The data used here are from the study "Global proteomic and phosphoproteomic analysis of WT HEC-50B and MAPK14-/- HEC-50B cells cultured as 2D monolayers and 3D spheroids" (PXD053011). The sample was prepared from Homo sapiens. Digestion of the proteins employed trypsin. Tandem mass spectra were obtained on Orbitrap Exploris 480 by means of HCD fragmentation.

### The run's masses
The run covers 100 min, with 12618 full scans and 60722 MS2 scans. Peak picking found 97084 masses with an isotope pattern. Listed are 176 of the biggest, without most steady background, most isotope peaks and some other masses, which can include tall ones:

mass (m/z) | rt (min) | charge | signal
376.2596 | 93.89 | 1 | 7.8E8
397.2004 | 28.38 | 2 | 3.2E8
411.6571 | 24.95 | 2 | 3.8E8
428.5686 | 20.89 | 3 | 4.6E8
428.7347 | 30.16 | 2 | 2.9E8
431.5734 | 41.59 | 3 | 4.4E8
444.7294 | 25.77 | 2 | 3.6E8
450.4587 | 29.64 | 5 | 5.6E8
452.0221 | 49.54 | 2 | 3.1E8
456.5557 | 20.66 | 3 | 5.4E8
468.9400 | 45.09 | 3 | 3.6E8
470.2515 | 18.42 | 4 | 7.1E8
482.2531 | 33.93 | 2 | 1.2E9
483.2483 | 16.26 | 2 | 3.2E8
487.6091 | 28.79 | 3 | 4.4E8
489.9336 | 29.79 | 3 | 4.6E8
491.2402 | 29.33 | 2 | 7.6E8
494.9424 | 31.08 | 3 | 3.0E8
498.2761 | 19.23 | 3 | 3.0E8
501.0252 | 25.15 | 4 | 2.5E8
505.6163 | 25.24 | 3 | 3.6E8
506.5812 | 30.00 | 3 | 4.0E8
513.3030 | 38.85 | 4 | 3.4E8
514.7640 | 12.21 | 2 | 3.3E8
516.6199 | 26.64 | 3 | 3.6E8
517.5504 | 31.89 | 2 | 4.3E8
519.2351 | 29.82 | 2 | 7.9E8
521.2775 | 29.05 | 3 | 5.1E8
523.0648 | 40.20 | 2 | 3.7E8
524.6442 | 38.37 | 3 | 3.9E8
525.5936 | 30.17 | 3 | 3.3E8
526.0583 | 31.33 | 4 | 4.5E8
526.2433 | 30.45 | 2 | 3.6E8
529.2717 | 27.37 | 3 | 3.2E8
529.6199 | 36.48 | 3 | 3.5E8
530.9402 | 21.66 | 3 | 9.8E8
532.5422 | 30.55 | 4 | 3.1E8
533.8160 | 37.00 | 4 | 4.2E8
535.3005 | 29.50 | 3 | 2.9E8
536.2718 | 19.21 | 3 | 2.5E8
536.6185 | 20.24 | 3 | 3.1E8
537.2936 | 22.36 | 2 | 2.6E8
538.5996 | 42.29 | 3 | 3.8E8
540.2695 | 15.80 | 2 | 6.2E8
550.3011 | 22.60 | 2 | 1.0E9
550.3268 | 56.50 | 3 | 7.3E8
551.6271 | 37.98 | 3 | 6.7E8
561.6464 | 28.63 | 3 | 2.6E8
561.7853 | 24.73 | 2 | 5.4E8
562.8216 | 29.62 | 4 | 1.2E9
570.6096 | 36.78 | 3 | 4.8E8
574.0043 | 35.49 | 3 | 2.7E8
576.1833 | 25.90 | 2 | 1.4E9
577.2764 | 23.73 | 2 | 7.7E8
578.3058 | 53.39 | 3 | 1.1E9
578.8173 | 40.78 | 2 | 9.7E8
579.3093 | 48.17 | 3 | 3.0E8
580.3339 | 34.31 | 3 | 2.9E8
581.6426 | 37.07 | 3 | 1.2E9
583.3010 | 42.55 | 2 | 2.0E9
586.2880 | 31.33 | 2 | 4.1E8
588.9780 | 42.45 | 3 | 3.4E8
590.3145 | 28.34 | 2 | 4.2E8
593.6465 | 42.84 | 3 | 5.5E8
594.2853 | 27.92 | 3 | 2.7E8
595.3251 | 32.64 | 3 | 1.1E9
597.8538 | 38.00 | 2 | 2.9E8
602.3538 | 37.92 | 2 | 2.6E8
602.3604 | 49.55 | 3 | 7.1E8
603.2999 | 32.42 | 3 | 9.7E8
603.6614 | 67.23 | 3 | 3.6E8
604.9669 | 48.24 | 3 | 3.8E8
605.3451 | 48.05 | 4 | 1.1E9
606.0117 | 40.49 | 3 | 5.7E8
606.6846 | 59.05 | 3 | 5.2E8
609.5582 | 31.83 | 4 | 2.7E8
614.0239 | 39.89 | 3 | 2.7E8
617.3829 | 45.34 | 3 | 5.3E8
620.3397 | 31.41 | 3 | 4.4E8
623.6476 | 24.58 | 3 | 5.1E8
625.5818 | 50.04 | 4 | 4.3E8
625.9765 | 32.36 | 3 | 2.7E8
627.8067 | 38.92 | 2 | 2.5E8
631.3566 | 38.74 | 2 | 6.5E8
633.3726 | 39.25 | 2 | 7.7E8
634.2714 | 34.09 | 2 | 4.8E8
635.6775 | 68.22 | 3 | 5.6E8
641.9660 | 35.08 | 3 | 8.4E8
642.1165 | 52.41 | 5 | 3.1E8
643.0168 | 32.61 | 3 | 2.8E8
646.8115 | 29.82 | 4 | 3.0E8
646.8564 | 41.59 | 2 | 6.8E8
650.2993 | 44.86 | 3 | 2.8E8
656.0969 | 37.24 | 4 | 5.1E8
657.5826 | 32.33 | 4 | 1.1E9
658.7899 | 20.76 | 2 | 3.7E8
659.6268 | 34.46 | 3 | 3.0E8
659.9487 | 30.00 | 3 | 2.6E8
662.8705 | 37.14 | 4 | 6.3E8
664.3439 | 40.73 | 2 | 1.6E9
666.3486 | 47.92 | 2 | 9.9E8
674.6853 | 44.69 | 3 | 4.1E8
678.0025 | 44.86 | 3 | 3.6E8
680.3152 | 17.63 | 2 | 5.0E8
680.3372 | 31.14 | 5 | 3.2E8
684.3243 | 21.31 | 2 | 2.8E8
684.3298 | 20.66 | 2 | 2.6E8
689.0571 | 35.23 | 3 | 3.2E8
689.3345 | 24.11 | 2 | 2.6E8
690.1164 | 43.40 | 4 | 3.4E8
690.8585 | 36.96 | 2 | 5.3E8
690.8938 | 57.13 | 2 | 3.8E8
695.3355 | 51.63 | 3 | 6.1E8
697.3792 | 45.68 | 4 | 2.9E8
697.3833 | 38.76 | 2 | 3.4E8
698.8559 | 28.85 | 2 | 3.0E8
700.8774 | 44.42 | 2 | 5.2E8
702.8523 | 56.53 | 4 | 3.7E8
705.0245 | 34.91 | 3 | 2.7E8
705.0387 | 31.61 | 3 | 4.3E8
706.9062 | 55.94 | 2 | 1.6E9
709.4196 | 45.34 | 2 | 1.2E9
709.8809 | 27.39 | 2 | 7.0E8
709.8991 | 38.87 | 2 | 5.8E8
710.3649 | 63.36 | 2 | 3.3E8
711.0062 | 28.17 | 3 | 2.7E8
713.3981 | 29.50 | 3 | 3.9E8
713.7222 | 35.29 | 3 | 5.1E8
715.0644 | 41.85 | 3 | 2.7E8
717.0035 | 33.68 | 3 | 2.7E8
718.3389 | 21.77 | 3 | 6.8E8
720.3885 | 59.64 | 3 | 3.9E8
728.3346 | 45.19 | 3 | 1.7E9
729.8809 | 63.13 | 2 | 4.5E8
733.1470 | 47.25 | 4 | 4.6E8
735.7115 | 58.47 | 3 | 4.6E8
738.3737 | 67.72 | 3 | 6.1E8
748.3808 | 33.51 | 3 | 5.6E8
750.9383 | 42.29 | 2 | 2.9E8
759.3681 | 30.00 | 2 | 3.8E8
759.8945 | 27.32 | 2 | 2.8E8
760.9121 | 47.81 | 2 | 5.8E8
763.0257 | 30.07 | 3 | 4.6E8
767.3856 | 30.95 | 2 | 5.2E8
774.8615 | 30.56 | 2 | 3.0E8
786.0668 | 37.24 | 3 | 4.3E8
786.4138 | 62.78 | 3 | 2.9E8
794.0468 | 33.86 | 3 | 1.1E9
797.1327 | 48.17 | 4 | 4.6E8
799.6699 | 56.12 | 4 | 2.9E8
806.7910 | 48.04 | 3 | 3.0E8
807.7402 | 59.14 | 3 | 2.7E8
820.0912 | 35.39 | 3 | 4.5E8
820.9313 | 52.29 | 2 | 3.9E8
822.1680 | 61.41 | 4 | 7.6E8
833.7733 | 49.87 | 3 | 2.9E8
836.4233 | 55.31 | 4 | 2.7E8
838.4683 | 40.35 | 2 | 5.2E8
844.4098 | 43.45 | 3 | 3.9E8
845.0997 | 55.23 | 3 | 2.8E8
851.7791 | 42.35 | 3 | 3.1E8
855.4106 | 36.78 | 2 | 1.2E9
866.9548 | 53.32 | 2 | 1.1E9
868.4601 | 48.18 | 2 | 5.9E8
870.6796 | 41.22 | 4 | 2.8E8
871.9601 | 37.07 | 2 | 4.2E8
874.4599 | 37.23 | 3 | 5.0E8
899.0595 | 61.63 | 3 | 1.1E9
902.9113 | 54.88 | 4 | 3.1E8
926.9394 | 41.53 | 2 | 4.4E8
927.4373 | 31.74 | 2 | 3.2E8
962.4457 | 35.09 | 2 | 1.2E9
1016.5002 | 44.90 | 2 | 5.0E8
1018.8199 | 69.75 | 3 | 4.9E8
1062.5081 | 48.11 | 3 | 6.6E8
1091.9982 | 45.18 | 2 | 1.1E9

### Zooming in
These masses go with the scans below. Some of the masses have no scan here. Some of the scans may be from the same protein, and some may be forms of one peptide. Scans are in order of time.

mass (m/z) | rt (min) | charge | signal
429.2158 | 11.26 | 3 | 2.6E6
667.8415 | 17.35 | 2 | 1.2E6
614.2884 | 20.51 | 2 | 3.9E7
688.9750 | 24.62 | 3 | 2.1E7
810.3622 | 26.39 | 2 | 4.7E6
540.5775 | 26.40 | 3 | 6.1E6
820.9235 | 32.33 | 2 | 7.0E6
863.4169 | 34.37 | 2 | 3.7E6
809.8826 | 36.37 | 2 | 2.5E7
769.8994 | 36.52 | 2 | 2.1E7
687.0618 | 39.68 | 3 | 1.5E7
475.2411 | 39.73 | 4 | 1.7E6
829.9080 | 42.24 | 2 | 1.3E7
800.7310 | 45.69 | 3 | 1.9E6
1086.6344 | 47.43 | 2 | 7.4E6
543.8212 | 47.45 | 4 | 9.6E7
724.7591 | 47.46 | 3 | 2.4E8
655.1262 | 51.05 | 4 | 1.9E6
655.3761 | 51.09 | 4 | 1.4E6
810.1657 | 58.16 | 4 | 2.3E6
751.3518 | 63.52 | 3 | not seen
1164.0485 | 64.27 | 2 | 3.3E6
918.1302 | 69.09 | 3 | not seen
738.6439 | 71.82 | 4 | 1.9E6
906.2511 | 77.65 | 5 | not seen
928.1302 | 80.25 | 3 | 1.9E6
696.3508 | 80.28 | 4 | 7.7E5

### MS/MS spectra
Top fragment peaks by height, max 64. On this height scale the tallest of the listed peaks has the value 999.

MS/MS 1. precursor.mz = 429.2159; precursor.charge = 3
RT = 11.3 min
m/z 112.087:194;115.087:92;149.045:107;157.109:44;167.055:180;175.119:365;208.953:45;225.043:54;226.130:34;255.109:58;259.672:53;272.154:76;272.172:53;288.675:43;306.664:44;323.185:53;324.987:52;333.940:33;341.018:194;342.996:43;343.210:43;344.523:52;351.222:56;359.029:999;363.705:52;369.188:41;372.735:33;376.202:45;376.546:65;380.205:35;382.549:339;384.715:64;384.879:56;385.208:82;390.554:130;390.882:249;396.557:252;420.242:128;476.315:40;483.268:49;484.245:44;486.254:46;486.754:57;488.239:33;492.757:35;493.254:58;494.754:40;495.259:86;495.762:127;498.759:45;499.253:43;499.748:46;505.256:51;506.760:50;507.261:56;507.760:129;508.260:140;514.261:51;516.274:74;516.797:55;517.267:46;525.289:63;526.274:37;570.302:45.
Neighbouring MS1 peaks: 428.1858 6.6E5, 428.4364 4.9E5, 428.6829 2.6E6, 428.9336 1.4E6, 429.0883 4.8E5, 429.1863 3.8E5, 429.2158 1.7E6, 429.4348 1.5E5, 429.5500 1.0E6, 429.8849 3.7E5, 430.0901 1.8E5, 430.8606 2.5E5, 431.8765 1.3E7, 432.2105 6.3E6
Peaks accounted for: 175.119 [y1 +R] | 272.154 [y4²⁺ +PRD] | 420.242 [b1 +(+304.21)-D] | 288.675 [b2²⁺ +R] | 157.109 [y1-H2O] | 525.289 [y4-H2O] | 526.274 [y4-NH3] | 306.664 [y5-H3PO4²⁺] | 384.715 [y6-H3PO4²⁺] | 323.185 [b3-H3PO4²⁺] | 396.557 [precursor-H3PO4³⁺] | 112.087 [Imm-R-NH3]
Rank 1: (+304.21)-DRS(+79.97)PRDR
Estimated confidence: very strong
Source protein: Putative RNA-binding protein Luc7-like 2 (LUC7L2, Q9Y383)

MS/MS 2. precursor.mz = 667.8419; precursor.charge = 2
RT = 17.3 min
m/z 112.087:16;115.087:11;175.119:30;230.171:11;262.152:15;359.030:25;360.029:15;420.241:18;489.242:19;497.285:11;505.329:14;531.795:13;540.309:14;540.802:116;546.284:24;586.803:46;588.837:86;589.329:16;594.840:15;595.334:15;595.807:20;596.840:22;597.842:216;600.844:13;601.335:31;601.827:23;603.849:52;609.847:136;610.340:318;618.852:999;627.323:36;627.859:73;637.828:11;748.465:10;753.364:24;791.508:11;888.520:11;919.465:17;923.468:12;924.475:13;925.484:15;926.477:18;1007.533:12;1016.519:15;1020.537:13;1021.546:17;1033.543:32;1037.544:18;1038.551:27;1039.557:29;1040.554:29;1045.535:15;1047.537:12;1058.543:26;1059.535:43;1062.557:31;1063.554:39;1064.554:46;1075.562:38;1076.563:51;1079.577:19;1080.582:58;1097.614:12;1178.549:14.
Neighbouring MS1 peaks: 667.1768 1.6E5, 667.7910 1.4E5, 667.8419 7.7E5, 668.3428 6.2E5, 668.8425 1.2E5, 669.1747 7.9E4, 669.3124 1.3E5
Peaks accounted for: 175.119 [y1 +R] | 262.152 [y2 +S] | 505.329 [b2 +(+304.21)-TV] | 748.465 [b4 +SR] | 489.242 [y5-H3PO4] | 888.520 [b6-H3PO4] | 531.795 [b8-H3PO4²⁺] | 618.852 [precursor-H3PO4²⁺] | 112.087 [Imm-R-NH3]
Rank 1: (+304.21)-TVSRAS(+79.97)SSR
Estimated confidence: very weak
Other contenders: (+304.21)-TVSRASS(+79.97)SR (very weak); (+304.21)-TVSRASSS(+79.97)R (very weak)
Same sequence; the site is what is uncertain.
Source protein: Lamin-B1 (LMNB1, P20700), if the peptide is right

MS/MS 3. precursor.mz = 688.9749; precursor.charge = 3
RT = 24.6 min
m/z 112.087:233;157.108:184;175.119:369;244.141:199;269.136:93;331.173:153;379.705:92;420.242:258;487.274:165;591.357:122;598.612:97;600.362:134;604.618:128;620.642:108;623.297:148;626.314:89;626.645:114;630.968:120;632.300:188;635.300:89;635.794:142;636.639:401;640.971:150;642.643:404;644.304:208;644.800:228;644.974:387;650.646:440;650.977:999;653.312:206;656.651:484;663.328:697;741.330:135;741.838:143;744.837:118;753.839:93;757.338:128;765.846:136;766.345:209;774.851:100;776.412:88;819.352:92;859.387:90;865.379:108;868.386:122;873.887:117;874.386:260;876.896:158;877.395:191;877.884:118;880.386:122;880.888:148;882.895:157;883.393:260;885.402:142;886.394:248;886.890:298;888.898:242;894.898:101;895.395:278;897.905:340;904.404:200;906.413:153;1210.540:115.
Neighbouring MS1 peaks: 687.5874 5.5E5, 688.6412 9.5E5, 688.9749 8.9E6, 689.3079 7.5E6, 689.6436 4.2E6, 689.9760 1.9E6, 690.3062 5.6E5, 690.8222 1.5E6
Peaks accounted for: 175.119 [y1 +R] | 420.242 [b1 +(+304.21)-D] | 663.328 [b3 +QD] | 776.412 [b4 +L] | 157.108 [y1-H2O] | 244.141 [y2-H3PO4] | 331.173 [y3-H3PO4] | 487.274 [y4-H3PO4] | 379.705 [y6-H3PO4²⁺] | 112.087 [Imm-R-NH3]
Rank 1: (+304.21)-DQDLASC(+57.02)DRDRSS(+79.97)R
Estimated confidence: weak
Other contenders: (+304.21)-DQDLASC(+57.02)DRDRS(+79.97)SR (weak)
Same sequence; the site is what is uncertain.
Source protein: Putative RNA-binding protein Luc7-like 2 (LUC7L2, Q9Y383)

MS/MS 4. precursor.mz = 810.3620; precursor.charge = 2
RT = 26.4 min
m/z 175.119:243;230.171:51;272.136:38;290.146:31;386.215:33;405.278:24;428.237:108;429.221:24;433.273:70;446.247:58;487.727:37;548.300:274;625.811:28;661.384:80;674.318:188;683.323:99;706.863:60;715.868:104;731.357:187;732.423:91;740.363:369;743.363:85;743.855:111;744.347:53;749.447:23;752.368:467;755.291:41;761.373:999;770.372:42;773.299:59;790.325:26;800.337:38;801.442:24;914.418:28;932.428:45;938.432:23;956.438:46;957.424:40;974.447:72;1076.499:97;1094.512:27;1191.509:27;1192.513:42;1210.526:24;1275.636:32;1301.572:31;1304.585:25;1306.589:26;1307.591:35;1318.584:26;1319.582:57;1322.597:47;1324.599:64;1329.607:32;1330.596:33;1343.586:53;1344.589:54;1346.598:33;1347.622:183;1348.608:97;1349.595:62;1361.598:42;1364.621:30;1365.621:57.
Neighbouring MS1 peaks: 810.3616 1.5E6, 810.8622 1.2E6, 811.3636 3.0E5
Peaks accounted for: 175.119 [y1 +R] | 290.146 [y2 +D] | 446.247 [y3 +R] | 433.273 [b1 +(+304.21)-Q] | 548.300 [b2 +D] | 661.384 [b3 +L] | 732.423 [b4 +A] | 272.136 [y2-H2O] | 428.237 [y3-H2O] | 429.221 [y3-NH3] | 790.325 [y6-H3PO4] | 974.447 [y8-H3PO4] | 487.727 [y8-H3PO4²⁺] | 801.442 [b5-H3PO4] | 1076.499 [b7-H3PO4] | 1347.622 [b9-H3PO4] | 674.318 [b9-H3PO4²⁺] | 405.278 [a1] | 761.373 [precursor-H3PO4²⁺]
Rank 1: (+304.21)-QDLAS(+79.97)C(+57.02)DRDR
Estimated confidence: very strong
Source protein: Putative RNA-binding protein Luc7-like 2 (LUC7L2, Q9Y383)

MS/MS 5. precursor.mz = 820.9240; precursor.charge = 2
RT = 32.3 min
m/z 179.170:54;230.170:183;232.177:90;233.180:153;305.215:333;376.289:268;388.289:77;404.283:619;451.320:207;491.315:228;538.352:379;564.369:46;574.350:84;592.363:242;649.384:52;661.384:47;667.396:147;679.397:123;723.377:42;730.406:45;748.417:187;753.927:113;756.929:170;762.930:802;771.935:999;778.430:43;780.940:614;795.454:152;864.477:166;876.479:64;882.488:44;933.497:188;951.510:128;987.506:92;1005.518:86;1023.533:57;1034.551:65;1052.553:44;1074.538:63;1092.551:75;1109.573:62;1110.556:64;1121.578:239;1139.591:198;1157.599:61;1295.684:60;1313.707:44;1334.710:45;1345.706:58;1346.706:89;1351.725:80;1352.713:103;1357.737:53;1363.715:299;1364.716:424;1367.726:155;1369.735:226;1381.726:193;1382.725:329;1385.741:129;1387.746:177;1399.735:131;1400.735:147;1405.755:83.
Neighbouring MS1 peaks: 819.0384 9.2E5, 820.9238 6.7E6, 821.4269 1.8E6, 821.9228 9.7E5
Peaks accounted for: 451.320 [y1 +K(+304.21)] | 538.352 [y2 +S] | 667.396 [y3 +E] | 795.454 [y4 +Q] | 404.283 [b1 +(+304.21)-V] | 491.315 [b2 +S] | 592.363 [b3 +T] | 679.397 [b4 +S] | 649.384 [y3-H2O] | 778.430 [y4-NH3] | 864.477 [y5-H3PO4] | 951.510 [y6-H3PO4] | 1052.553 [y7-H3PO4] | 1139.591 [y8-H3PO4] | 574.350 [b3-H2O] | 661.384 [b4-H2O] | 748.417 [b5-H3PO4] | 876.479 [b6-H3PO4] | 1005.518 [b7-H3PO4] | 1092.551 [b8-H3PO4] | 376.289 [a1] | 564.369 [a3] | 771.935 [precursor-H3PO4²⁺] | 305.215 [cleaved tag]
Rank 1: (+304.21)-VSTSS(+79.97)QESK(+304.21)
Estimated confidence: strong
Other contenders: (+304.21)-VSTS(+79.97)SQESK(+304.21) (very weak)
Same sequence; the site is what is uncertain.
Source protein: Zinc finger CCCH domain-containing protein 14 (ZC3H14, Q6PJT7)

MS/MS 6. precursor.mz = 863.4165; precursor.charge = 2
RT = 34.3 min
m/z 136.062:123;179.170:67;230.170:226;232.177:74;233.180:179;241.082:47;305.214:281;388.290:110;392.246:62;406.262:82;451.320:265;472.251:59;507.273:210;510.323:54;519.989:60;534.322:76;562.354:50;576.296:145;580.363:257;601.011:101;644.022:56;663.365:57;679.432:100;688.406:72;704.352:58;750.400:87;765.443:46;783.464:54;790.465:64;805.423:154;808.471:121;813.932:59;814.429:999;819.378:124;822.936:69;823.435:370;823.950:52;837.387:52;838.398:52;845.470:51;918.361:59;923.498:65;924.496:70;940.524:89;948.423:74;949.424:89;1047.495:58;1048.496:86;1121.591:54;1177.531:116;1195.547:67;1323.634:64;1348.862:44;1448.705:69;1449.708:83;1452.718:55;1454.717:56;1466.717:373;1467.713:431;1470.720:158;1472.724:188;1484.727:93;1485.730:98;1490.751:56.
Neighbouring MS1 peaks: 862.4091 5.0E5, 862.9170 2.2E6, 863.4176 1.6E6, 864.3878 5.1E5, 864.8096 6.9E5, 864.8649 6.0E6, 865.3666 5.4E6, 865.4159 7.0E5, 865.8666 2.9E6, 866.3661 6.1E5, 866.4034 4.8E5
Peaks accounted for: 451.320 [y1 +K(+304.21)] | 580.363 [y2 +E] | 679.432 [y3 +V] | 808.471 [y4 +E] | 923.498 [y5 +D] | 392.246 [b1 +(+304.21)-S] | 507.273 [b2 +D] | 562.354 [y2-H2O] | 790.465 [y4-H2O] | 576.296 [b3-H3PO4] | 704.352 [b4-H3PO4] | 819.378 [b5-H3PO4] | 948.423 [b6-H3PO4] | 1047.495 [b7-H3PO4] | 813.932 [precursor-H3PO4²⁺] | 305.214 [cleaved tag] | 814.429 [precursor-H3PO4²⁺ iso1] | 924.496 [y5 iso1] | 949.424 [b6-H3PO4 iso1] | 1048.496 [b7-H3PO4 iso1]
Rank 1: (+304.21)-SDS(+79.97)QDEVEK(+304.21) with an M+1 precursor
Estimated confidence: very strong
Source protein: Mitochondrial fission regulator 1 (MTFR1, Q15390)

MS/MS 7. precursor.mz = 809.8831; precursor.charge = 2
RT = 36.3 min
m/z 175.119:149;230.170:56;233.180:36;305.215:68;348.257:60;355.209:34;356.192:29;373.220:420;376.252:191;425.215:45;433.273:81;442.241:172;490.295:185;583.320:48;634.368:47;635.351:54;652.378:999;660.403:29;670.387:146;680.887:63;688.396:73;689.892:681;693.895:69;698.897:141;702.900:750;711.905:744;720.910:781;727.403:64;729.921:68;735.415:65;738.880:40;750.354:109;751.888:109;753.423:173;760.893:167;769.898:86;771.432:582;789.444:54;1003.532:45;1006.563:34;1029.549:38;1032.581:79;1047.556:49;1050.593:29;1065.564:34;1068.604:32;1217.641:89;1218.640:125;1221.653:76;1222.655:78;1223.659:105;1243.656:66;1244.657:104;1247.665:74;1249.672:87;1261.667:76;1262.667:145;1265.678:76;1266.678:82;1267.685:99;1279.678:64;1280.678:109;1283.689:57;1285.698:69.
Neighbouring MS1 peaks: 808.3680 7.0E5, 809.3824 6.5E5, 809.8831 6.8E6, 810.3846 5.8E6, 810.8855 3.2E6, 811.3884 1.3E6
Peaks accounted for: 175.119 [y1 +R] | 373.220 [y3 +PT] | 750.354 [y6 +PLS(+79.97)] | 376.252 [b1 +(+304.21)-A] | 433.273 [b2 +G] | 490.295 [b3 +G] | 688.396 [b5 +PT] | 355.209 [y3-H2O] | 356.192 [y3-NH3] | 442.241 [y4-H3PO4] | 652.378 [y6-H3PO4] | 670.387 [b5-H2O] | 771.432 [b6-H3PO4] | 348.257 [a1] | 660.403 [a5] | 760.893 [precursor-H3PO4²⁺] | 305.215 [cleaved tag]
Rank 1: (+304.21)-AGGPTT(+79.97)PLS(+79.97)PTR
Estimated confidence: moderate
Other contenders: (+304.21)-AGGPT(+79.97)TPLS(+79.97)PTR (very weak)
Same sequence; the site is what is uncertain.
Source protein: Lamin-B1 (LMNB1, P20700)

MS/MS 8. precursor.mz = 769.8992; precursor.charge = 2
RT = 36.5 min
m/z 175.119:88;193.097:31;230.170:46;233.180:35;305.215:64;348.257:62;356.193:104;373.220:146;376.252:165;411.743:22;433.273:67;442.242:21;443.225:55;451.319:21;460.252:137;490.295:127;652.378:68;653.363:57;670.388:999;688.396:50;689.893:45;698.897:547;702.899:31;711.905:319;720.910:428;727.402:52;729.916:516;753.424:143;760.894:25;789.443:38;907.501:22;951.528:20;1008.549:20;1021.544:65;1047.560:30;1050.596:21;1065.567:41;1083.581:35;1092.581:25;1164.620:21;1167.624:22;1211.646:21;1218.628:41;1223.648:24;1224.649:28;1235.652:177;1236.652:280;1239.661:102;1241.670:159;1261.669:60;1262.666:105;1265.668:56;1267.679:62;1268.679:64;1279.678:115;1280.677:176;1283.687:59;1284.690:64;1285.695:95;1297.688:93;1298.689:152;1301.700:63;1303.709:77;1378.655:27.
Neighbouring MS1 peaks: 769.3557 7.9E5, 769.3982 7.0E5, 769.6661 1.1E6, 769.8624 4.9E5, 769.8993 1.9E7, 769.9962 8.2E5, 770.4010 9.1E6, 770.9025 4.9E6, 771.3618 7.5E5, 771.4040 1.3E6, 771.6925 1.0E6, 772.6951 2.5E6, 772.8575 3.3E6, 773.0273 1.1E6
Peaks accounted for: 175.119 [y1 +R] | 373.220 [y3 +PT] | 460.252 [y4 +S] | 670.388 [y6 +PL] | 376.252 [b1 +(+304.21)-A] | 433.273 [b2 +G] | 490.295 [b3 +G] | 688.396 [b5 +PT] | 356.193 [y3-NH3] | 442.242 [y4-H2O] | 443.225 [y4-NH3] | 652.378 [y6-H2O] | 653.363 [y6-NH3] | 753.424 [y7-H3PO4] | 951.528 [y9-H3PO4] | 1008.549 [y10-H3PO4] | 1065.567 [y11-H3PO4] | 348.257 [a1] | 720.910 [precursor-H3PO4²⁺] | 760.894 [precursor-H2O²⁺] | 305.215 [cleaved tag]
Rank 1: (+304.21)-AGGPTT(+79.97)PLSPTR
Estimated confidence: very strong
Source protein: Lamin-B1 (LMNB1, P20700)

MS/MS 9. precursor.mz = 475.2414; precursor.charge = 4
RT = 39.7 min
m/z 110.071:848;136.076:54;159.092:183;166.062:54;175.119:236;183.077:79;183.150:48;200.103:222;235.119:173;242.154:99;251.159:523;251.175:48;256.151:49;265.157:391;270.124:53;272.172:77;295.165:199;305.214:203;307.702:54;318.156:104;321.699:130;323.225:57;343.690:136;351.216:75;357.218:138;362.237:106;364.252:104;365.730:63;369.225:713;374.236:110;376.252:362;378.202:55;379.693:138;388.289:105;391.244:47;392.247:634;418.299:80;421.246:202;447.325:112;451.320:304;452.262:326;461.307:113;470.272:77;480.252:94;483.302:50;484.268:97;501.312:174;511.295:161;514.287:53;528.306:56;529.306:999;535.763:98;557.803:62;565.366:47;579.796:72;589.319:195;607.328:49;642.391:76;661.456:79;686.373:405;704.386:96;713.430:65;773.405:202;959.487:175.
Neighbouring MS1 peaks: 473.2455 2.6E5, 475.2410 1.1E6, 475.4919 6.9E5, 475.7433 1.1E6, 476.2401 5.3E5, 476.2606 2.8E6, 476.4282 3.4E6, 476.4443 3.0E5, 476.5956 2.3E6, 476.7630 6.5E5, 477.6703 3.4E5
Peaks accounted for: 175.119 [y1 +R] | 272.172 [y2 +P] | 369.225 [y3 +P] | 392.247 [b1 +(+304.21)-S] | 529.306 [b2 +H] | 265.157 [b2²⁺] | 642.391 [b3 +I] | 321.699 [b3²⁺] | 713.430 [b4 +A] | 357.218 [b4²⁺] | 421.246 [b5²⁺ +Q] | 514.287 [b6²⁺ +W] | 557.803 [b7²⁺ +S] | 351.216 [y3-H2O] | 452.262 [y4-H3PO4] | 589.319 [y5-H3PO4] | 295.165 [y5-H3PO4²⁺] | 686.373 [y6-H3PO4] | 343.690 [y6-H3PO4²⁺] | 773.405 [y7-H3PO4] | 959.487 [y8-H3PO4] | 480.252 [y8-H3PO4²⁺] | 579.796 [y10-H3PO4²⁺] | 511.295 [b2-H2O] | 256.151 [b2-H2O²⁺] | 364.252 [a1] | 501.312 [a2] | 200.103 [internal-AQ] | 235.119 [internal-PH] | 110.071 [Imm-H] | 159.092 [Imm-W] | 305.214 [cleaved tag]
Rank 1: (+304.21)-SHIAQWSPHT(+79.97)PPR
Estimated confidence: very strong
Source protein: Interleukin-6 receptor subunit beta (IL6ST, P40189)

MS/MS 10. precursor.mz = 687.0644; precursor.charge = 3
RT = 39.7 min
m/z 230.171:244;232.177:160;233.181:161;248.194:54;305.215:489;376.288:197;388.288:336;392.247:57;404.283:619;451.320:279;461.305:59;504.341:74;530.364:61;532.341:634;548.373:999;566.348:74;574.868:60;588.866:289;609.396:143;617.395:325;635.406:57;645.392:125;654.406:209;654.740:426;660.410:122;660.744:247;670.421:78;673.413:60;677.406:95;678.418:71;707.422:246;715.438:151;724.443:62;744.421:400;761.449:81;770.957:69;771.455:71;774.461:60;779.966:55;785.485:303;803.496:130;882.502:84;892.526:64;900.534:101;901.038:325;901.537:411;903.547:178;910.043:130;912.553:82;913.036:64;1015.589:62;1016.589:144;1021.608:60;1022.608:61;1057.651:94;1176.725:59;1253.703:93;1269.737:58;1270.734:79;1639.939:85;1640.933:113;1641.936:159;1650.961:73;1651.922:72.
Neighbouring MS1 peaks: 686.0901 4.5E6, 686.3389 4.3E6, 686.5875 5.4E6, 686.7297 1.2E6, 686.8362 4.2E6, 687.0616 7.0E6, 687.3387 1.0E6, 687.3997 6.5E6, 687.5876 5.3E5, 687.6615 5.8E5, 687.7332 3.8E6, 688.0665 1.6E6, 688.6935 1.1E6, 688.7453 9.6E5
Peaks accounted for: 451.320 [y1 +K(+304.21)] | 548.373 [y2 +P] | 404.283 [b1 +(+304.21)-V] | 532.341 [b2 +Q] | 744.421 [b4 +PD] | 1176.725 [b5 +K(+304.21)] | 588.866 [b5²⁺] | 530.364 [y2-H2O] | 617.395 [y3-H3PO4] | 785.485 [y5-H3PO4] | 609.396 [y6-H3PO4²⁺] | 715.438 [y8-H3PO4²⁺] | 707.422 [b8-H3PO4²⁺] | 376.288 [a1] | 654.406 [precursor-H3PO4³⁺] | 645.392 [internal-PDK(+304.21)] | 305.215 [cleaved tag] | 654.740 [precursor-H3PO4³⁺ iso1]
Rank 1: (+304.21)-VQPDK(+304.21)PAS(+79.97)PK(+304.21)
Estimated confidence: very strong
Source protein: Zinc finger CCCH domain-containing protein 14 (ZC3H14, Q6PJT7)

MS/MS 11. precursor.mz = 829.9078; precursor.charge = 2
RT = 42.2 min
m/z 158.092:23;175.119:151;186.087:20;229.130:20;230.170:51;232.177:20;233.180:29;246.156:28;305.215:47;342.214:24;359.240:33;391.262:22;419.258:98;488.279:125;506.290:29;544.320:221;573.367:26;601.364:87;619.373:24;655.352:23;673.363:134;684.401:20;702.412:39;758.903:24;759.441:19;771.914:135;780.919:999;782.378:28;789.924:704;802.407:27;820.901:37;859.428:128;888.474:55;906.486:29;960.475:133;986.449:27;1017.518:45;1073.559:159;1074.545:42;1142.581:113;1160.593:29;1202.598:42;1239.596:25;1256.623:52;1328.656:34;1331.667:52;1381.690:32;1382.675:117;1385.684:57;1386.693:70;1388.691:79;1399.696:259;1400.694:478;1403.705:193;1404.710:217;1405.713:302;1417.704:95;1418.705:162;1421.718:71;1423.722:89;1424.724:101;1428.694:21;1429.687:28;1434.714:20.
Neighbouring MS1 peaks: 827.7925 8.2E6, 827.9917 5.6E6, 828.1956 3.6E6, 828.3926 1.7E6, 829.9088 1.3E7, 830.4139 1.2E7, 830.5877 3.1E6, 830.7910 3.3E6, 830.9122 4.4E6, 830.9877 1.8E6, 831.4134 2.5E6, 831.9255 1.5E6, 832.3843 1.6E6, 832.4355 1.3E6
Peaks accounted for: 175.119 [y1 +R] | 246.156 [y2 +A] | 359.240 [y3 +L] | 544.320 [y5 +GQ] | 673.363 [y6 +E] | 802.407 [y7 +E] | 859.428 [y8 +G] | 960.475 [y9 +T] | 1073.559 [y10 +L] | 419.258 [b1 +(+304.21)-N] | 986.449 [b6] | 158.092 [y1-NH3] | 229.130 [y2-NH3] | 342.214 [y3-NH3] | 655.352 [y6-H2O] | 1142.581 [y11-H3PO4] | 488.279 [b2-H3PO4] | 601.364 [b3-H3PO4] | 702.412 [b4-H3PO4] | 782.378 [b4-H2O] | 888.474 [b6-H3PO4] | 1017.518 [b7-H3PO4] | 1074.545 [b8-H3PO4] | 1202.598 [b9-H3PO4] | 391.262 [a1] | 780.919 [precursor-H3PO4²⁺] | 820.901 [precursor-H2O²⁺] | 186.087 [internal-GQ] | 305.215 [cleaved tag]
Rank 1: (+304.21)-NS(+79.97)LTGEEGQLAR
Estimated confidence: very strong
Source protein: Sphingosine-1-phosphate phosphatase 1 (SGPP1, Q9BX95)

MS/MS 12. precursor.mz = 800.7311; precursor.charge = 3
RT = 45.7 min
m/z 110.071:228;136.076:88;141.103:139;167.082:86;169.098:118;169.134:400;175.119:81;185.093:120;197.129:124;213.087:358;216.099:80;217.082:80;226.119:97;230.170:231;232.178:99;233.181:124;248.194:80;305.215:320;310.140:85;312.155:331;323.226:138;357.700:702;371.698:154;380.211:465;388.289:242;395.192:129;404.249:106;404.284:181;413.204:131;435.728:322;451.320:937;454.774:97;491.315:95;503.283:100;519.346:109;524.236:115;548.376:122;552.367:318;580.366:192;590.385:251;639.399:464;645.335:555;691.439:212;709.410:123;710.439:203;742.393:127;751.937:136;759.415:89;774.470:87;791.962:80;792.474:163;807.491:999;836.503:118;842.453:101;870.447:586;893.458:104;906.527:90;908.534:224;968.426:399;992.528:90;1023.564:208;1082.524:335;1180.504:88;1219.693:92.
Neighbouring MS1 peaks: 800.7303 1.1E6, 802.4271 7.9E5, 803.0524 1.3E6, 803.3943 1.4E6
Peaks accounted for: 451.320 [y1 +K(+304.21)] | 580.366 [y2 +E] | 709.410 [y3 +E] | 404.284 [b1 +(+304.21)-V] | 491.315 [b2 +S] | 590.385 [b3 +V] | 691.439 [b4 +T] | 792.474 [b5 +T] | 906.527 [b6 +N] | 893.458 [y5-H3PO4] | 992.528 [y6-H3PO4] | 774.470 [b5-H2O] | 305.215 [cleaved tag]
Rank 1: (+304.21)-VSVTTNTTDSVS(+79.97)DEEK(+304.21)
Estimated confidence: moderate
Other contenders: (+304.21)-VSVTTNT(+79.97)TDSVSDEEK(+304.21) (very weak); (+304.21)-VSVTTNTTDS(+79.97)VSDEEK(+304.21) (very weak)
Same sequence; the site is what is uncertain.
Source protein: Dual E2 ubiquitin-conjugating enzyme/E3 ubiquitin-protein ligase BIRC6 (BIRC6, Q9NR09)

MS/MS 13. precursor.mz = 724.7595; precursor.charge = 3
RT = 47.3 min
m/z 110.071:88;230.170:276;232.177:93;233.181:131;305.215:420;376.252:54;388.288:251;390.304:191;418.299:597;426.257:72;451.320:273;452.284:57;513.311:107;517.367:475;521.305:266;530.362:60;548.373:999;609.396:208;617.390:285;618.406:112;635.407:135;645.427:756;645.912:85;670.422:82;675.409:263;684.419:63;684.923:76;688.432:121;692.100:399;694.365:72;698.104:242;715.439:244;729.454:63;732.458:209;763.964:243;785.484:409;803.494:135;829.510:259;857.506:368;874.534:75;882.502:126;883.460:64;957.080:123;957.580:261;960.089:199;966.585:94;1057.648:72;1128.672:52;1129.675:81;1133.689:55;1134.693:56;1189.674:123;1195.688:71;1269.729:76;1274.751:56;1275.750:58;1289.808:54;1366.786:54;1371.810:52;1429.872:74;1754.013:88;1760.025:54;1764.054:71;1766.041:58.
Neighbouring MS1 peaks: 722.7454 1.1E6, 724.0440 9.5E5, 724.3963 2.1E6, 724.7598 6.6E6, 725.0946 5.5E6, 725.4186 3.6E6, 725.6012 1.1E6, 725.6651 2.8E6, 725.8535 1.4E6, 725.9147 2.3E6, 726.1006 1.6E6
Compared with scan 10, this peptide measures about 113.09 Da heavier. Shared peaks include that scan's y1 and y2. Moved by the same mass: that scan's b1 to 517.367 (b2 here), b2 to 645.427 (b3 here), b4 to 857.506 (b5 here), b5 to 1289.808 (b6 here).
Peaks accounted for: 451.320 [y1 +K(+304.21)] | 548.373 [y2 +P] | 883.460 [y5 +PAS(+79.97)] | 418.299 [b1 +(+304.21)-L] | 517.367 [b2 +V] | 645.427 [b3 +Q] | 857.506 [b5 +PD] | 1289.808 [b6 +K(+304.21)] | 729.454 [b8²⁺ +PA] | 530.362 [y2-H2O] | 617.390 [y3-H3PO4] | 688.432 [y4-H3PO4] | 785.484 [y5-H3PO4] | 609.396 [y6-H3PO4²⁺] | 1429.872 [y8-H3PO4] | 715.439 [y8-H3PO4²⁺] | 684.923 [b7-H2O²⁺] | 763.964 [b9-H3PO4²⁺] | 390.304 [a1] | 829.510 [a5] | 692.100 [precursor-H3PO4³⁺] | 305.215 [cleaved tag]
Rank 1: (+304.21)-LVQPDK(+304.21)PAS(+79.97)PK(+304.21)
Estimated confidence: very strong
Source protein: Zinc finger CCCH domain-containing protein 14 (ZC3H14, Q6PJT7)

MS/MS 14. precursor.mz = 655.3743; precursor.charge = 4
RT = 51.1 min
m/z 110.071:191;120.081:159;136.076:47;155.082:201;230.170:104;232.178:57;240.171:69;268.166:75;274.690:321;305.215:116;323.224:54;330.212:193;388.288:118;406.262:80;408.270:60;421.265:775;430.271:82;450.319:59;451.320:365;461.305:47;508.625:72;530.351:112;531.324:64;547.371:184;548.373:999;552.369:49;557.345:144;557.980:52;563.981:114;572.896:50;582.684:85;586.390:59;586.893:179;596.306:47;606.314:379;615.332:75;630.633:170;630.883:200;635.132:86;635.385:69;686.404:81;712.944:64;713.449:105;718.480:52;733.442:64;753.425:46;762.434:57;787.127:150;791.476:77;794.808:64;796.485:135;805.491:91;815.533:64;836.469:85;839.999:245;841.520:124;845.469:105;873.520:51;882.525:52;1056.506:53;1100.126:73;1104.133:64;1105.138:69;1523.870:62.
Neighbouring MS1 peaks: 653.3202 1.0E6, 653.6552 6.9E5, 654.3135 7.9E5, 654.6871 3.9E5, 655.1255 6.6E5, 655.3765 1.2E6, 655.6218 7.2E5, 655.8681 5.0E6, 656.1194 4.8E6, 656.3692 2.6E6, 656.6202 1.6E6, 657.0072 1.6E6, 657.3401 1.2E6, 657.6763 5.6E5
Peaks accounted for: 451.320 [y1 +K(+304.21)] | 552.369 [y2 +T] | 686.404 [y6²⁺] | 791.476 [y8²⁺ +PI] | 406.262 [b1 +(+304.21)-T] | 330.212 [b3²⁺ +PR] | 839.999 [b9²⁺] | 841.520 [b5-H3PO4] | 421.265 [b5-H3PO4²⁺] | 615.332 [b8-NH3²⁺] | 630.633 [precursor-H3PO4⁴⁺] | 305.215 [cleaved tag] | 630.883 [precursor-H3PO4⁴⁺ iso1]
Rank 1: (+304.21)-TPRIS(+79.97)PPIK(+304.21)EEETK(+304.21) with an M+1 precursor
Estimated confidence: very strong
Source protein: Zinc finger CCCH domain-containing protein 14 (ZC3H14, Q6PJT7)

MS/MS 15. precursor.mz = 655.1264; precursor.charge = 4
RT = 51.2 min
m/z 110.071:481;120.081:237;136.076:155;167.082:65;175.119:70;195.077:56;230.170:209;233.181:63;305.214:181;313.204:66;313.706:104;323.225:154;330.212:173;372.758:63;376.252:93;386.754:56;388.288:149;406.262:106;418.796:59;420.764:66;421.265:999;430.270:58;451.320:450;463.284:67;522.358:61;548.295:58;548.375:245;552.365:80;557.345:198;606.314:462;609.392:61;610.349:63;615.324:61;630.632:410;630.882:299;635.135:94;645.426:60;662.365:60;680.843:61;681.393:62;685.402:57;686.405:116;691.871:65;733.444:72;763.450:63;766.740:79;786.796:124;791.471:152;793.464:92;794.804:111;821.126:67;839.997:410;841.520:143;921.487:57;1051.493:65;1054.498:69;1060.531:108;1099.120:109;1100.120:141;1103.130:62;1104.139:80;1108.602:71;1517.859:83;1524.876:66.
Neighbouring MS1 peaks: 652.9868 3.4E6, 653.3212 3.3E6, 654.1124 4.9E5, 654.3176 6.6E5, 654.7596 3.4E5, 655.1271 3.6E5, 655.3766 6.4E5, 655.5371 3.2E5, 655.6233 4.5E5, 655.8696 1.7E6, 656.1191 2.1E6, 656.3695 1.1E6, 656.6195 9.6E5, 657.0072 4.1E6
Peaks accounted for: 451.320 [y1 +K(+304.21)] | 552.365 [y2 +T] | 686.405 [y6²⁺] | 791.471 [y8²⁺ +PI] | 406.262 [b1 +(+304.21)-T] | 330.212 [b3²⁺ +PR] | 386.754 [b4²⁺ +I] | 839.997 [b9²⁺] | 841.520 [b5-H3PO4] | 921.487 [b5-H2O] | 421.265 [b5-H3PO4²⁺] | 630.632 [precursor-H3PO4⁴⁺] | 305.214 [cleaved tag] | 630.882 [precursor-H3PO4⁴⁺ iso1]
Rank 1: (+304.21)-TPRIS(+79.97)PPIK(+304.21)EEETK(+304.21)
Estimated confidence: very strong
Source protein: Zinc finger CCCH domain-containing protein 14 (ZC3H14, Q6PJT7)

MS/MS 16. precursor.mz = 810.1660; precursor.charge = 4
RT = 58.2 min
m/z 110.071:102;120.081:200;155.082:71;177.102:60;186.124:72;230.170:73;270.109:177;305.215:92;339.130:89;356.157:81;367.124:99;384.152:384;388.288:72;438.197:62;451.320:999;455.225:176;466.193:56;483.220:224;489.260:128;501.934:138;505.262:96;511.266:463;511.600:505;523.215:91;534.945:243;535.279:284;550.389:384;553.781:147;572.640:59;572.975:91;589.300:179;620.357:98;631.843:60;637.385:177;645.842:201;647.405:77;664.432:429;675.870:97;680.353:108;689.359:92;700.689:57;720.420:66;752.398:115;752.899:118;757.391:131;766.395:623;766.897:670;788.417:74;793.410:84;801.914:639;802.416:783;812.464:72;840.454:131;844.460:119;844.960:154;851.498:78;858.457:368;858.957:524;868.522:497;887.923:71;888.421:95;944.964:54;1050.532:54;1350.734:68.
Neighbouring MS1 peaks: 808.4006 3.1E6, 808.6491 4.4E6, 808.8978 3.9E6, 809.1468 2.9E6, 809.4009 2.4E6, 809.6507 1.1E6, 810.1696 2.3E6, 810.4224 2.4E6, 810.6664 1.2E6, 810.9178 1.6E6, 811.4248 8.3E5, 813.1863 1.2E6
Peaks accounted for: none made
Rank 1: unknown

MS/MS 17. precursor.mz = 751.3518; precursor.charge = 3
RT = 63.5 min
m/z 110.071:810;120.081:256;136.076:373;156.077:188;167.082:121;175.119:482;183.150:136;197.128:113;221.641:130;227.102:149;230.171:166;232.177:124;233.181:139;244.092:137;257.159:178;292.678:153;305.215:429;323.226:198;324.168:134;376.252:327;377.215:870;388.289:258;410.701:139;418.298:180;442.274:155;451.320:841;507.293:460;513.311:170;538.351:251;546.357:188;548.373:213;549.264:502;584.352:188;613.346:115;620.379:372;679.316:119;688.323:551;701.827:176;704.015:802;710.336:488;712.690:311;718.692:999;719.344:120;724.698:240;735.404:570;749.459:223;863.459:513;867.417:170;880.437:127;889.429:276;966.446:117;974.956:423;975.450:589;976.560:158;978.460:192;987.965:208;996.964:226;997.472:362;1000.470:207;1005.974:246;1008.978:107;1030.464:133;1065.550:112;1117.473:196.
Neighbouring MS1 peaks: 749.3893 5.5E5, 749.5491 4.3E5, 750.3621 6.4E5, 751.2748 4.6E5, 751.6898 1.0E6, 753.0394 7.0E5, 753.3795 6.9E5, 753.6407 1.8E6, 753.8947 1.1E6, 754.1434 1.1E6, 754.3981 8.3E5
Peaks accounted for: 175.119 [y1 +R] | 377.215 [y3 +TT] | 549.264 [y5 +GD] | 410.701 [y7²⁺ +RD] | 376.252 [b1 +(+304.21)-A] | 507.293 [b2 +M] | 620.379 [b3 +L] | 735.404 [b4 +D] | 863.459 [b5 +Q] | 710.336 [y13-H3PO4²⁺] | 1030.464 [b16-H2O²⁺] | 718.692 [precursor-H3PO4³⁺] | 305.215 [cleaved tag]
Rank 1: (+304.21)-AMLDQLMGTS(+79.97)RDGDTTR
Estimated confidence: weak
Other contenders: (+304.21)-AMLDQLMGT(+79.97)SRDGDTTR (weak)
Same sequence; the site is what is uncertain.
Source protein: Putative RNA-binding protein Luc7-like 2 (LUC7L2, Q9Y383)

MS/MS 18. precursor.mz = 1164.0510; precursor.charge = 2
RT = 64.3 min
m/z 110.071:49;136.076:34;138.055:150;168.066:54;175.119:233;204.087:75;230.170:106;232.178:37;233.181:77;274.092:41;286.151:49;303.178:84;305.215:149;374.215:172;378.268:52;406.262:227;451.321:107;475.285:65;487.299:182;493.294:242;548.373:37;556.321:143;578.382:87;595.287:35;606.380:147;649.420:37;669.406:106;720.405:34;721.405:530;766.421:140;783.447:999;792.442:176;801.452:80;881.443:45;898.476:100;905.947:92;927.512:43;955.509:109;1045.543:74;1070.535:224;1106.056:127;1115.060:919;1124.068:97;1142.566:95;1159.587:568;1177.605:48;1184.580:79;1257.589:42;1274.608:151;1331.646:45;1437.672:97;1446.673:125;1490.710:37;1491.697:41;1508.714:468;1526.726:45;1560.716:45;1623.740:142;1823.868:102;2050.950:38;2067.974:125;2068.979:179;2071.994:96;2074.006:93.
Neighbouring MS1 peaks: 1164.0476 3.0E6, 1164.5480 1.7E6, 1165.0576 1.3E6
Peaks accounted for: 175.119 [y1 +R] | 303.178 [y2 +Q] | 374.215 [y3 +A] | 487.299 [y4 +L] | 406.262 [b1 +(+304.21)-T] | 493.294 [b2 +S] | 606.380 [b3 +I] | 721.405 [b4 +D] | 792.442 [b5 +A] | 955.509 [b6 +Y] | 1070.535 [b7 +D] | 1184.580 [b8 +N] | 1331.646 [b9 +F] | 1446.673 [b10 +D] | 1560.716 [b11 +N] | 286.151 [y2-NH3] | 556.321 [y5-H3PO4] | 669.406 [y6-H3PO4] | 783.447 [y7-H3PO4] | 898.476 [y8-H3PO4] | 1045.543 [y9-H3PO4] | 1159.587 [y10-H3PO4] | 1274.608 [y11-H3PO4] | 1437.672 [y12-H3PO4] | 1508.714 [y13-H3PO4] | 1623.740 [y14-H3PO4] | 1823.868 [y16-H3PO4] | 475.285 [b2-H2O] | 378.268 [a1] | 578.382 [a3] | 927.512 [a6] | 1115.060 [precursor-H3PO4²⁺] | 136.076 [Imm-Y] | 305.215 [cleaved tag]
Rank 1: (+304.21)-TSIDAYDNFDNIS(+79.97)LAQR
Estimated confidence: very strong
Source protein: Clathrin heavy chain 1 (CLTC, Q00610)

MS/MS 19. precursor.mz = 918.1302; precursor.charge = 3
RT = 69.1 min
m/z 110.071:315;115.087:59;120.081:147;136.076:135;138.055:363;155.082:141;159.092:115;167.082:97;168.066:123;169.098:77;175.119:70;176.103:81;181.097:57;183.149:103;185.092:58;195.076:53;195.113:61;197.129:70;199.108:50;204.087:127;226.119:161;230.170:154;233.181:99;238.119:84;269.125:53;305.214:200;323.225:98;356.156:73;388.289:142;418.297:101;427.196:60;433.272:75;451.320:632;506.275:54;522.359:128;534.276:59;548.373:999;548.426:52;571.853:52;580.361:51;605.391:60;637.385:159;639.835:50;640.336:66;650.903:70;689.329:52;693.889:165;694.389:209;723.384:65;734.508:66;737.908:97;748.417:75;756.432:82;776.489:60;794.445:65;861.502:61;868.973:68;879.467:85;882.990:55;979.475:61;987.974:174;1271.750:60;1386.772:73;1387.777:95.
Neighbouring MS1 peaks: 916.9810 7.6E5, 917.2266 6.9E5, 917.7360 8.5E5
Peaks accounted for: 451.320 [y1 +K(+304.21)] | 548.373 [y2 +P] | 776.489 [y4 +DI] | 571.853 [b7²⁺] | 1271.750 [b8 +E] | 1386.772 [b9 +D] | 693.889 [b9²⁺] | 159.092 [Imm-W] | 305.214 [cleaved tag] | 694.389 [b9²⁺ iso1] | 1387.777 [b9 iso1]
Rank 1: (+304.21)-RPTLAWLEDSSSC(+57.02)S(+79.97)DIPK(+304.21) with an M+2 precursor
Estimated confidence: very weak
Other contenders: (+304.21)-RPTLAWLEDSS(+79.97)SC(+57.02)SDIPK(+304.21) with an M+2 precursor (very weak); (+304.21)-RPTLAWLEDSSS(+79.97)C(+57.02)SDIPK(+304.21) with an M+2 precursor (very weak); (+304.21)-RPTLAWLEDS(+79.97)SSC(+57.02)SDIPK(+304.21) with an M+2 precursor (very weak)
Same sequence; the site is what is uncertain.
Source protein: Dual E2 ubiquitin-conjugating enzyme/E3 ubiquitin-protein ligase BIRC6 (BIRC6, Q9NR09), if the peptide is right

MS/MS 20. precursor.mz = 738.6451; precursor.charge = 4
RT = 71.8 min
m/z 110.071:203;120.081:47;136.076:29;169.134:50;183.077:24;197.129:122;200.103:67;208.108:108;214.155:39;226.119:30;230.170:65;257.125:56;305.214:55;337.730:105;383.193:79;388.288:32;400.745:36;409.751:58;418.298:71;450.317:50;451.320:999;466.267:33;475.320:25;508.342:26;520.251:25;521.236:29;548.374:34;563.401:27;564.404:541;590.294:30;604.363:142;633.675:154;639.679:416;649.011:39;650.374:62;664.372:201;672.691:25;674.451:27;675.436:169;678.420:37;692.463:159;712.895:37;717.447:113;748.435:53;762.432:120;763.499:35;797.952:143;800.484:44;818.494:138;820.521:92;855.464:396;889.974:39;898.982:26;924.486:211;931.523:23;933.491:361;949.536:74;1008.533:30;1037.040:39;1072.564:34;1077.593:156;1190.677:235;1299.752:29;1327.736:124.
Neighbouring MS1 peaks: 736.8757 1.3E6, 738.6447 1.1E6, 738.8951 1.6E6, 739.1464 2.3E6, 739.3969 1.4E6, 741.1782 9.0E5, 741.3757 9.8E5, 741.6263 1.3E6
Peaks accounted for: 451.320 [y1 +K(+304.21)] | 564.404 [y2 +I] | 692.463 [y3 +Q] | 763.499 [y4 +A] | 820.521 [y5 +G] | 418.298 [b1 +(+304.21)-L] | 475.320 [b2 +G] | 604.363 [b3 +E] | 717.447 [b4 +L] | 818.494 [b5 +T] | 949.536 [b6 +M] | 1077.593 [b7 +Q] | 1190.677 [b8 +L] | 1327.736 [b9 +H] | 664.372 [b9²⁺] | 712.895 [b10²⁺ +P] | 762.432 [b11²⁺ +V] | 797.952 [b12²⁺ +A] | 855.464 [b13²⁺ +D] | 898.982 [b14²⁺ +S] | 674.451 [y3-H2O] | 675.436 [y3-NH3] | 800.484 [b5-H2O] | 931.523 [b6-H2O] | 889.974 [b14-H2O²⁺] | 933.491 [b15-H3PO4²⁺] | 169.134 [internal-PV-CO] | 197.129 [internal-PV] | 200.103 [internal-AQ] | 226.119 [internal-PAG] | 257.125 [internal-GAQ] | 383.193 [internal-PVAD] | 110.071 [Imm-H] | 305.214 [cleaved tag]
Rank 1: (+304.21)-LGELTMQLHPVADSS(+79.97)PAGAQIK(+304.21)
Estimated confidence: strong
Other contenders: (+304.21)-LGELTMQLHPVADS(+79.97)SPAGAQIK(+304.21) (very weak)
Same sequence; the site is what is uncertain.
Source protein: Isoform 2 of BPTF-associated chromatin complex component 1 (BACC1, Q8IXM2-2)

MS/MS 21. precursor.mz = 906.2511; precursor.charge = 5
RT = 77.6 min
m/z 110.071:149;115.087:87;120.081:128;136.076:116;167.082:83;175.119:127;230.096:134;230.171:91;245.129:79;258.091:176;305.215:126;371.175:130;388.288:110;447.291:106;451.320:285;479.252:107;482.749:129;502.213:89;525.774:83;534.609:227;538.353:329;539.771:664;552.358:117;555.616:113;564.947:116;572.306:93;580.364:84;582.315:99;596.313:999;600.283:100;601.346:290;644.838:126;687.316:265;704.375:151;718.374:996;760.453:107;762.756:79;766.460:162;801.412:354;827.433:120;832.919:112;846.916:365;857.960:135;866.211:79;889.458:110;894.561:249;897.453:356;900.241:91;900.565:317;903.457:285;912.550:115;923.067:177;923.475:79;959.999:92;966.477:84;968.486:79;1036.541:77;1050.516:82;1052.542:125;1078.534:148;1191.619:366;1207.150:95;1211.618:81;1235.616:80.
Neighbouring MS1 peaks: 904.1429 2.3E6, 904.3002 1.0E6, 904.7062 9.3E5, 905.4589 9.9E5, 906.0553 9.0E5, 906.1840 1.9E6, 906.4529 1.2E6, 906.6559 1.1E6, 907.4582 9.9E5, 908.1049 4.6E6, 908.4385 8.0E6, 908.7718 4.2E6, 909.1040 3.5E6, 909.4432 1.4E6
Peaks accounted for: 175.119 [y1 +R] | 600.283 [y5] | 687.316 [y6 +S] | 897.453 [y8 +PI] | 827.433 [b4] | 482.749 [b5²⁺ +H] | 1078.534 [b6 +N] | 539.771 [b6²⁺] | 1191.619 [b7 +I] | 596.313 [b7²⁺] | 644.838 [b8²⁺ +P] | 718.374 [b9²⁺ +F] | 479.252 [b9³⁺] | 846.916 [b11²⁺ +PC(+57.02)] | 564.947 [b11³⁺] | 903.457 [b12²⁺ +L] | 959.999 [b13²⁺ +L] | 1052.542 [b16²⁺ +AGG] | 966.477 [y9-H3PO4] | 1235.616 [y12-H3PO4] | 1207.150 [b19-H2O²⁺] | 230.096 [internal-PC(+57.02)-CO] | 245.129 [internal-PF] | 258.091 [internal-PC(+57.02)] | 371.175 [internal-PC(+57.02)L] | 502.213 [internal-PFPC(+57.02)] | 110.071 [Imm-H] | 120.081 [Imm-F] | 136.076 [Imm-Y] | 305.215 [cleaved tag]
Rank 1: (+304.21)-HQEQHNIPFPC(+57.02)LLAGGLLTYK(+304.21)S(+79.97)PATS(+79.97)PISSNSHR with an M+1 precursor
Estimated confidence: moderate
Other contenders: (+304.21)-HQEQHNIPFPC(+57.02)LLAGGLLT(+79.97)YK(+304.21)SPATS(+79.97)PISSNSHR with an M+1 precursor (very weak); (+304.21)-HQEQHNIPFPC(+57.02)LLAGGLLTY(+79.97)K(+304.21)SPATS(+79.97)PISSNSHR with an M+1 precursor (very weak)
Same sequence; the site is what is uncertain.
Source protein: Dual E2 ubiquitin-conjugating enzyme/E3 ubiquitin-protein ligase BIRC6 (BIRC6, Q9NR09)

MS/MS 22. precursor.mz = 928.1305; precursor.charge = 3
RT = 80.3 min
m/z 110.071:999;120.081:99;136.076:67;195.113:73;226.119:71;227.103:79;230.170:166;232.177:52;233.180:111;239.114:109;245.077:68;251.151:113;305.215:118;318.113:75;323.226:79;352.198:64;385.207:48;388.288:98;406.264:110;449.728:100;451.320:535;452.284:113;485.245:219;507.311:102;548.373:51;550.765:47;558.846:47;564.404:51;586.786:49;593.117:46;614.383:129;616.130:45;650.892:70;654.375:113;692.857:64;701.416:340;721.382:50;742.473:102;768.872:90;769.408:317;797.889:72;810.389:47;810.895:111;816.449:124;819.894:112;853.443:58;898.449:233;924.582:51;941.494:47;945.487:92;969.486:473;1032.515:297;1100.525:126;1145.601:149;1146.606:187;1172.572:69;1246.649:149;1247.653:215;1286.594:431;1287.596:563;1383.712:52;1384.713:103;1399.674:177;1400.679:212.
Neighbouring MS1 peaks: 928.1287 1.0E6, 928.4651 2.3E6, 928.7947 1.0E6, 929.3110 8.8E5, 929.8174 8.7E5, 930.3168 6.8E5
Peaks accounted for: 451.320 [y1 +K(+304.21)] | 614.383 [y2 +Y] | 701.416 [y3 +S] | 816.449 [y4 +D] | 945.487 [y5 +E] | 1032.515 [y6 +S] | 1145.601 [y7 +L] | 1246.649 [y8 +T] | 1383.712 [y9 +H] | 406.264 [b1 +(+304.21)-T] | 507.311 [b2 +T] | 654.375 [b3 +F] | 769.408 [b4 +D] | 898.449 [b5 +E] | 969.486 [b6 +A] | 1100.525 [b7 +M] | 1286.594 [b9 +AD] | 1399.674 [b10 +L] | 768.872 [b11²⁺ +H] | 810.389 [b12-H2O²⁺] | 941.494 [a6] | 239.114 [internal-HT] | 245.077 [internal-DE] | 251.151 [internal-LH] | 318.113 [internal-MAD] | 352.198 [internal-LHT] | 110.071 [Imm-H] | 120.081 [Imm-F] | 136.076 [Imm-Y] | 305.215 [cleaved tag] | 1146.606 [y7 iso1] | 1247.653 [y8 iso1] | 1287.596 [b9 iso1] | 1400.679 [b10 iso1]
Rank 1: (+304.21)-TTFDEAMADLHTLSEDSYK(+304.21)
Estimated confidence: very strong
Source protein: 14-3-3 protein sigma (SFN, P31947)

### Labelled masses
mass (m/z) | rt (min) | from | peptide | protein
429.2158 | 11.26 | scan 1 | (+304.21)-DRS(+79.97)PRDR | LUC7L2
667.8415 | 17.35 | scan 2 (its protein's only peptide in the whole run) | (+304.21)-TVSRAS(+79.97)SSR (only a guess) | LMNB1, if the peptide is right (rests on one peptide)
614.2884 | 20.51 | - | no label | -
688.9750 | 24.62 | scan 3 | (+304.21)-DQDLASC(+57.02)DRDRSS(+79.97)R (site uncertain) | LUC7L2
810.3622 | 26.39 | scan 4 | (+304.21)-QDLAS(+79.97)C(+57.02)DRDR | LUC7L2
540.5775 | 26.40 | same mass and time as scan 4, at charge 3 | (+304.21)-QDLAS(+79.97)C(+57.02)DRDR | LUC7L2
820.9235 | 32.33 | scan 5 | (+304.21)-VSTSS(+79.97)QESK(+304.21) (site uncertain) | ZC3H14
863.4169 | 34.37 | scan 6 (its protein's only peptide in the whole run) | (+304.21)-SDS(+79.97)QDEVEK(+304.21) with an M+1 precursor | MTFR1 (rests on one peptide)
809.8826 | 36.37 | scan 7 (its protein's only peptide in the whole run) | (+304.21)-AGGPTT(+79.97)PLS(+79.97)PTR (site uncertain) | LMNB1 (rests on one peptide)
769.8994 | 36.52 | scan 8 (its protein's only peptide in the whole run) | (+304.21)-AGGPTT(+79.97)PLSPTR | LMNB1 (rests on one peptide)
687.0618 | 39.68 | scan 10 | (+304.21)-VQPDK(+304.21)PAS(+79.97)PK(+304.21) | ZC3H14
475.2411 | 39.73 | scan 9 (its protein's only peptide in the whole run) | (+304.21)-SHIAQWSPHT(+79.97)PPR | IL6ST (rests on one peptide)
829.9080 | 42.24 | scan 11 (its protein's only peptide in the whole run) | (+304.21)-NS(+79.97)LTGEEGQLAR | SGPP1 (rests on one peptide)
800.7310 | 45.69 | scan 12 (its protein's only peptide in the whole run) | (+304.21)-VSVTTNTTDSVS(+79.97)DEEK(+304.21) (site uncertain) | BIRC6 (rests on one peptide)
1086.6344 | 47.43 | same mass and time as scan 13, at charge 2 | (+304.21)-LVQPDK(+304.21)PAS(+79.97)PK(+304.21) | ZC3H14
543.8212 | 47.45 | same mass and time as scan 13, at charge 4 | (+304.21)-LVQPDK(+304.21)PAS(+79.97)PK(+304.21) | ZC3H14
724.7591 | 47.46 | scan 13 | (+304.21)-LVQPDK(+304.21)PAS(+79.97)PK(+304.21) | ZC3H14
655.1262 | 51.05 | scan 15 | (+304.21)-TPRIS(+79.97)PPIK(+304.21)EEETK(+304.21) | ZC3H14
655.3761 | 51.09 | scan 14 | (+304.21)-TPRIS(+79.97)PPIK(+304.21)EEETK(+304.21) with an M+1 precursor | ZC3H14
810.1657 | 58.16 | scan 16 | no label | -
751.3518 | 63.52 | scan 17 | (+304.21)-AMLDQLMGTS(+79.97)RDGDTTR (site uncertain) | LUC7L2
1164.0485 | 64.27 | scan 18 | (+304.21)-TSIDAYDNFDNIS(+79.97)LAQR | CLTC
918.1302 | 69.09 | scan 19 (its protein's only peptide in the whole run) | (+304.21)-RPTLAWLEDSSSC(+57.02)S(+79.97)DIPK(+304.21) with an M+2 precursor (only a guess) | BIRC6, if the peptide is right (rests on one peptide)
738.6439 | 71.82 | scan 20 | (+304.21)-LGELTMQLHPVADSS(+79.97)PAGAQIK(+304.21) (site uncertain) | BACC1
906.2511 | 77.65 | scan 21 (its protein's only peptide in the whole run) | (+304.21)-HQEQHNIPFPC(+57.02)LLAGGLLTYK(+304.21)S(+79.97)PATS(+79.97)PISSNSHR with an M+1 precursor (site uncertain) | BIRC6 (rests on one peptide)
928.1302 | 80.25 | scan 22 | (+304.21)-TTFDEAMADLHTLSEDSYK(+304.21) | SFN
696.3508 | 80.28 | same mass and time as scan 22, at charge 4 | (+304.21)-TTFDEAMADLHTLSEDSYK(+304.21) | SFN

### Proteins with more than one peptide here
- Scans 1, 3, 4 and 17: 4 peptides of Putative RNA-binding protein Luc7-like 2 (LUC7L2, Q9Y383). These scans cover residues 9-25 and 342-362 of its 392 residues.
- Scans 5, 10, 13, 14 and 15: 4 peptides of Zinc finger CCCH domain-containing protein 14 (ZC3H14, Q6PJT7). These scans cover residues 131-139, 405-418 and 507-517 of its 736 residues.
- Scans 12 and 21: 2 peptides of Dual E2 ubiquitin-conjugating enzyme/E3 ubiquitin-protein ligase BIRC6 (BIRC6, Q9NR09). These scans cover residues 556-589 and 2944-2959 of its 4857 residues. Scan 19 may belong here too.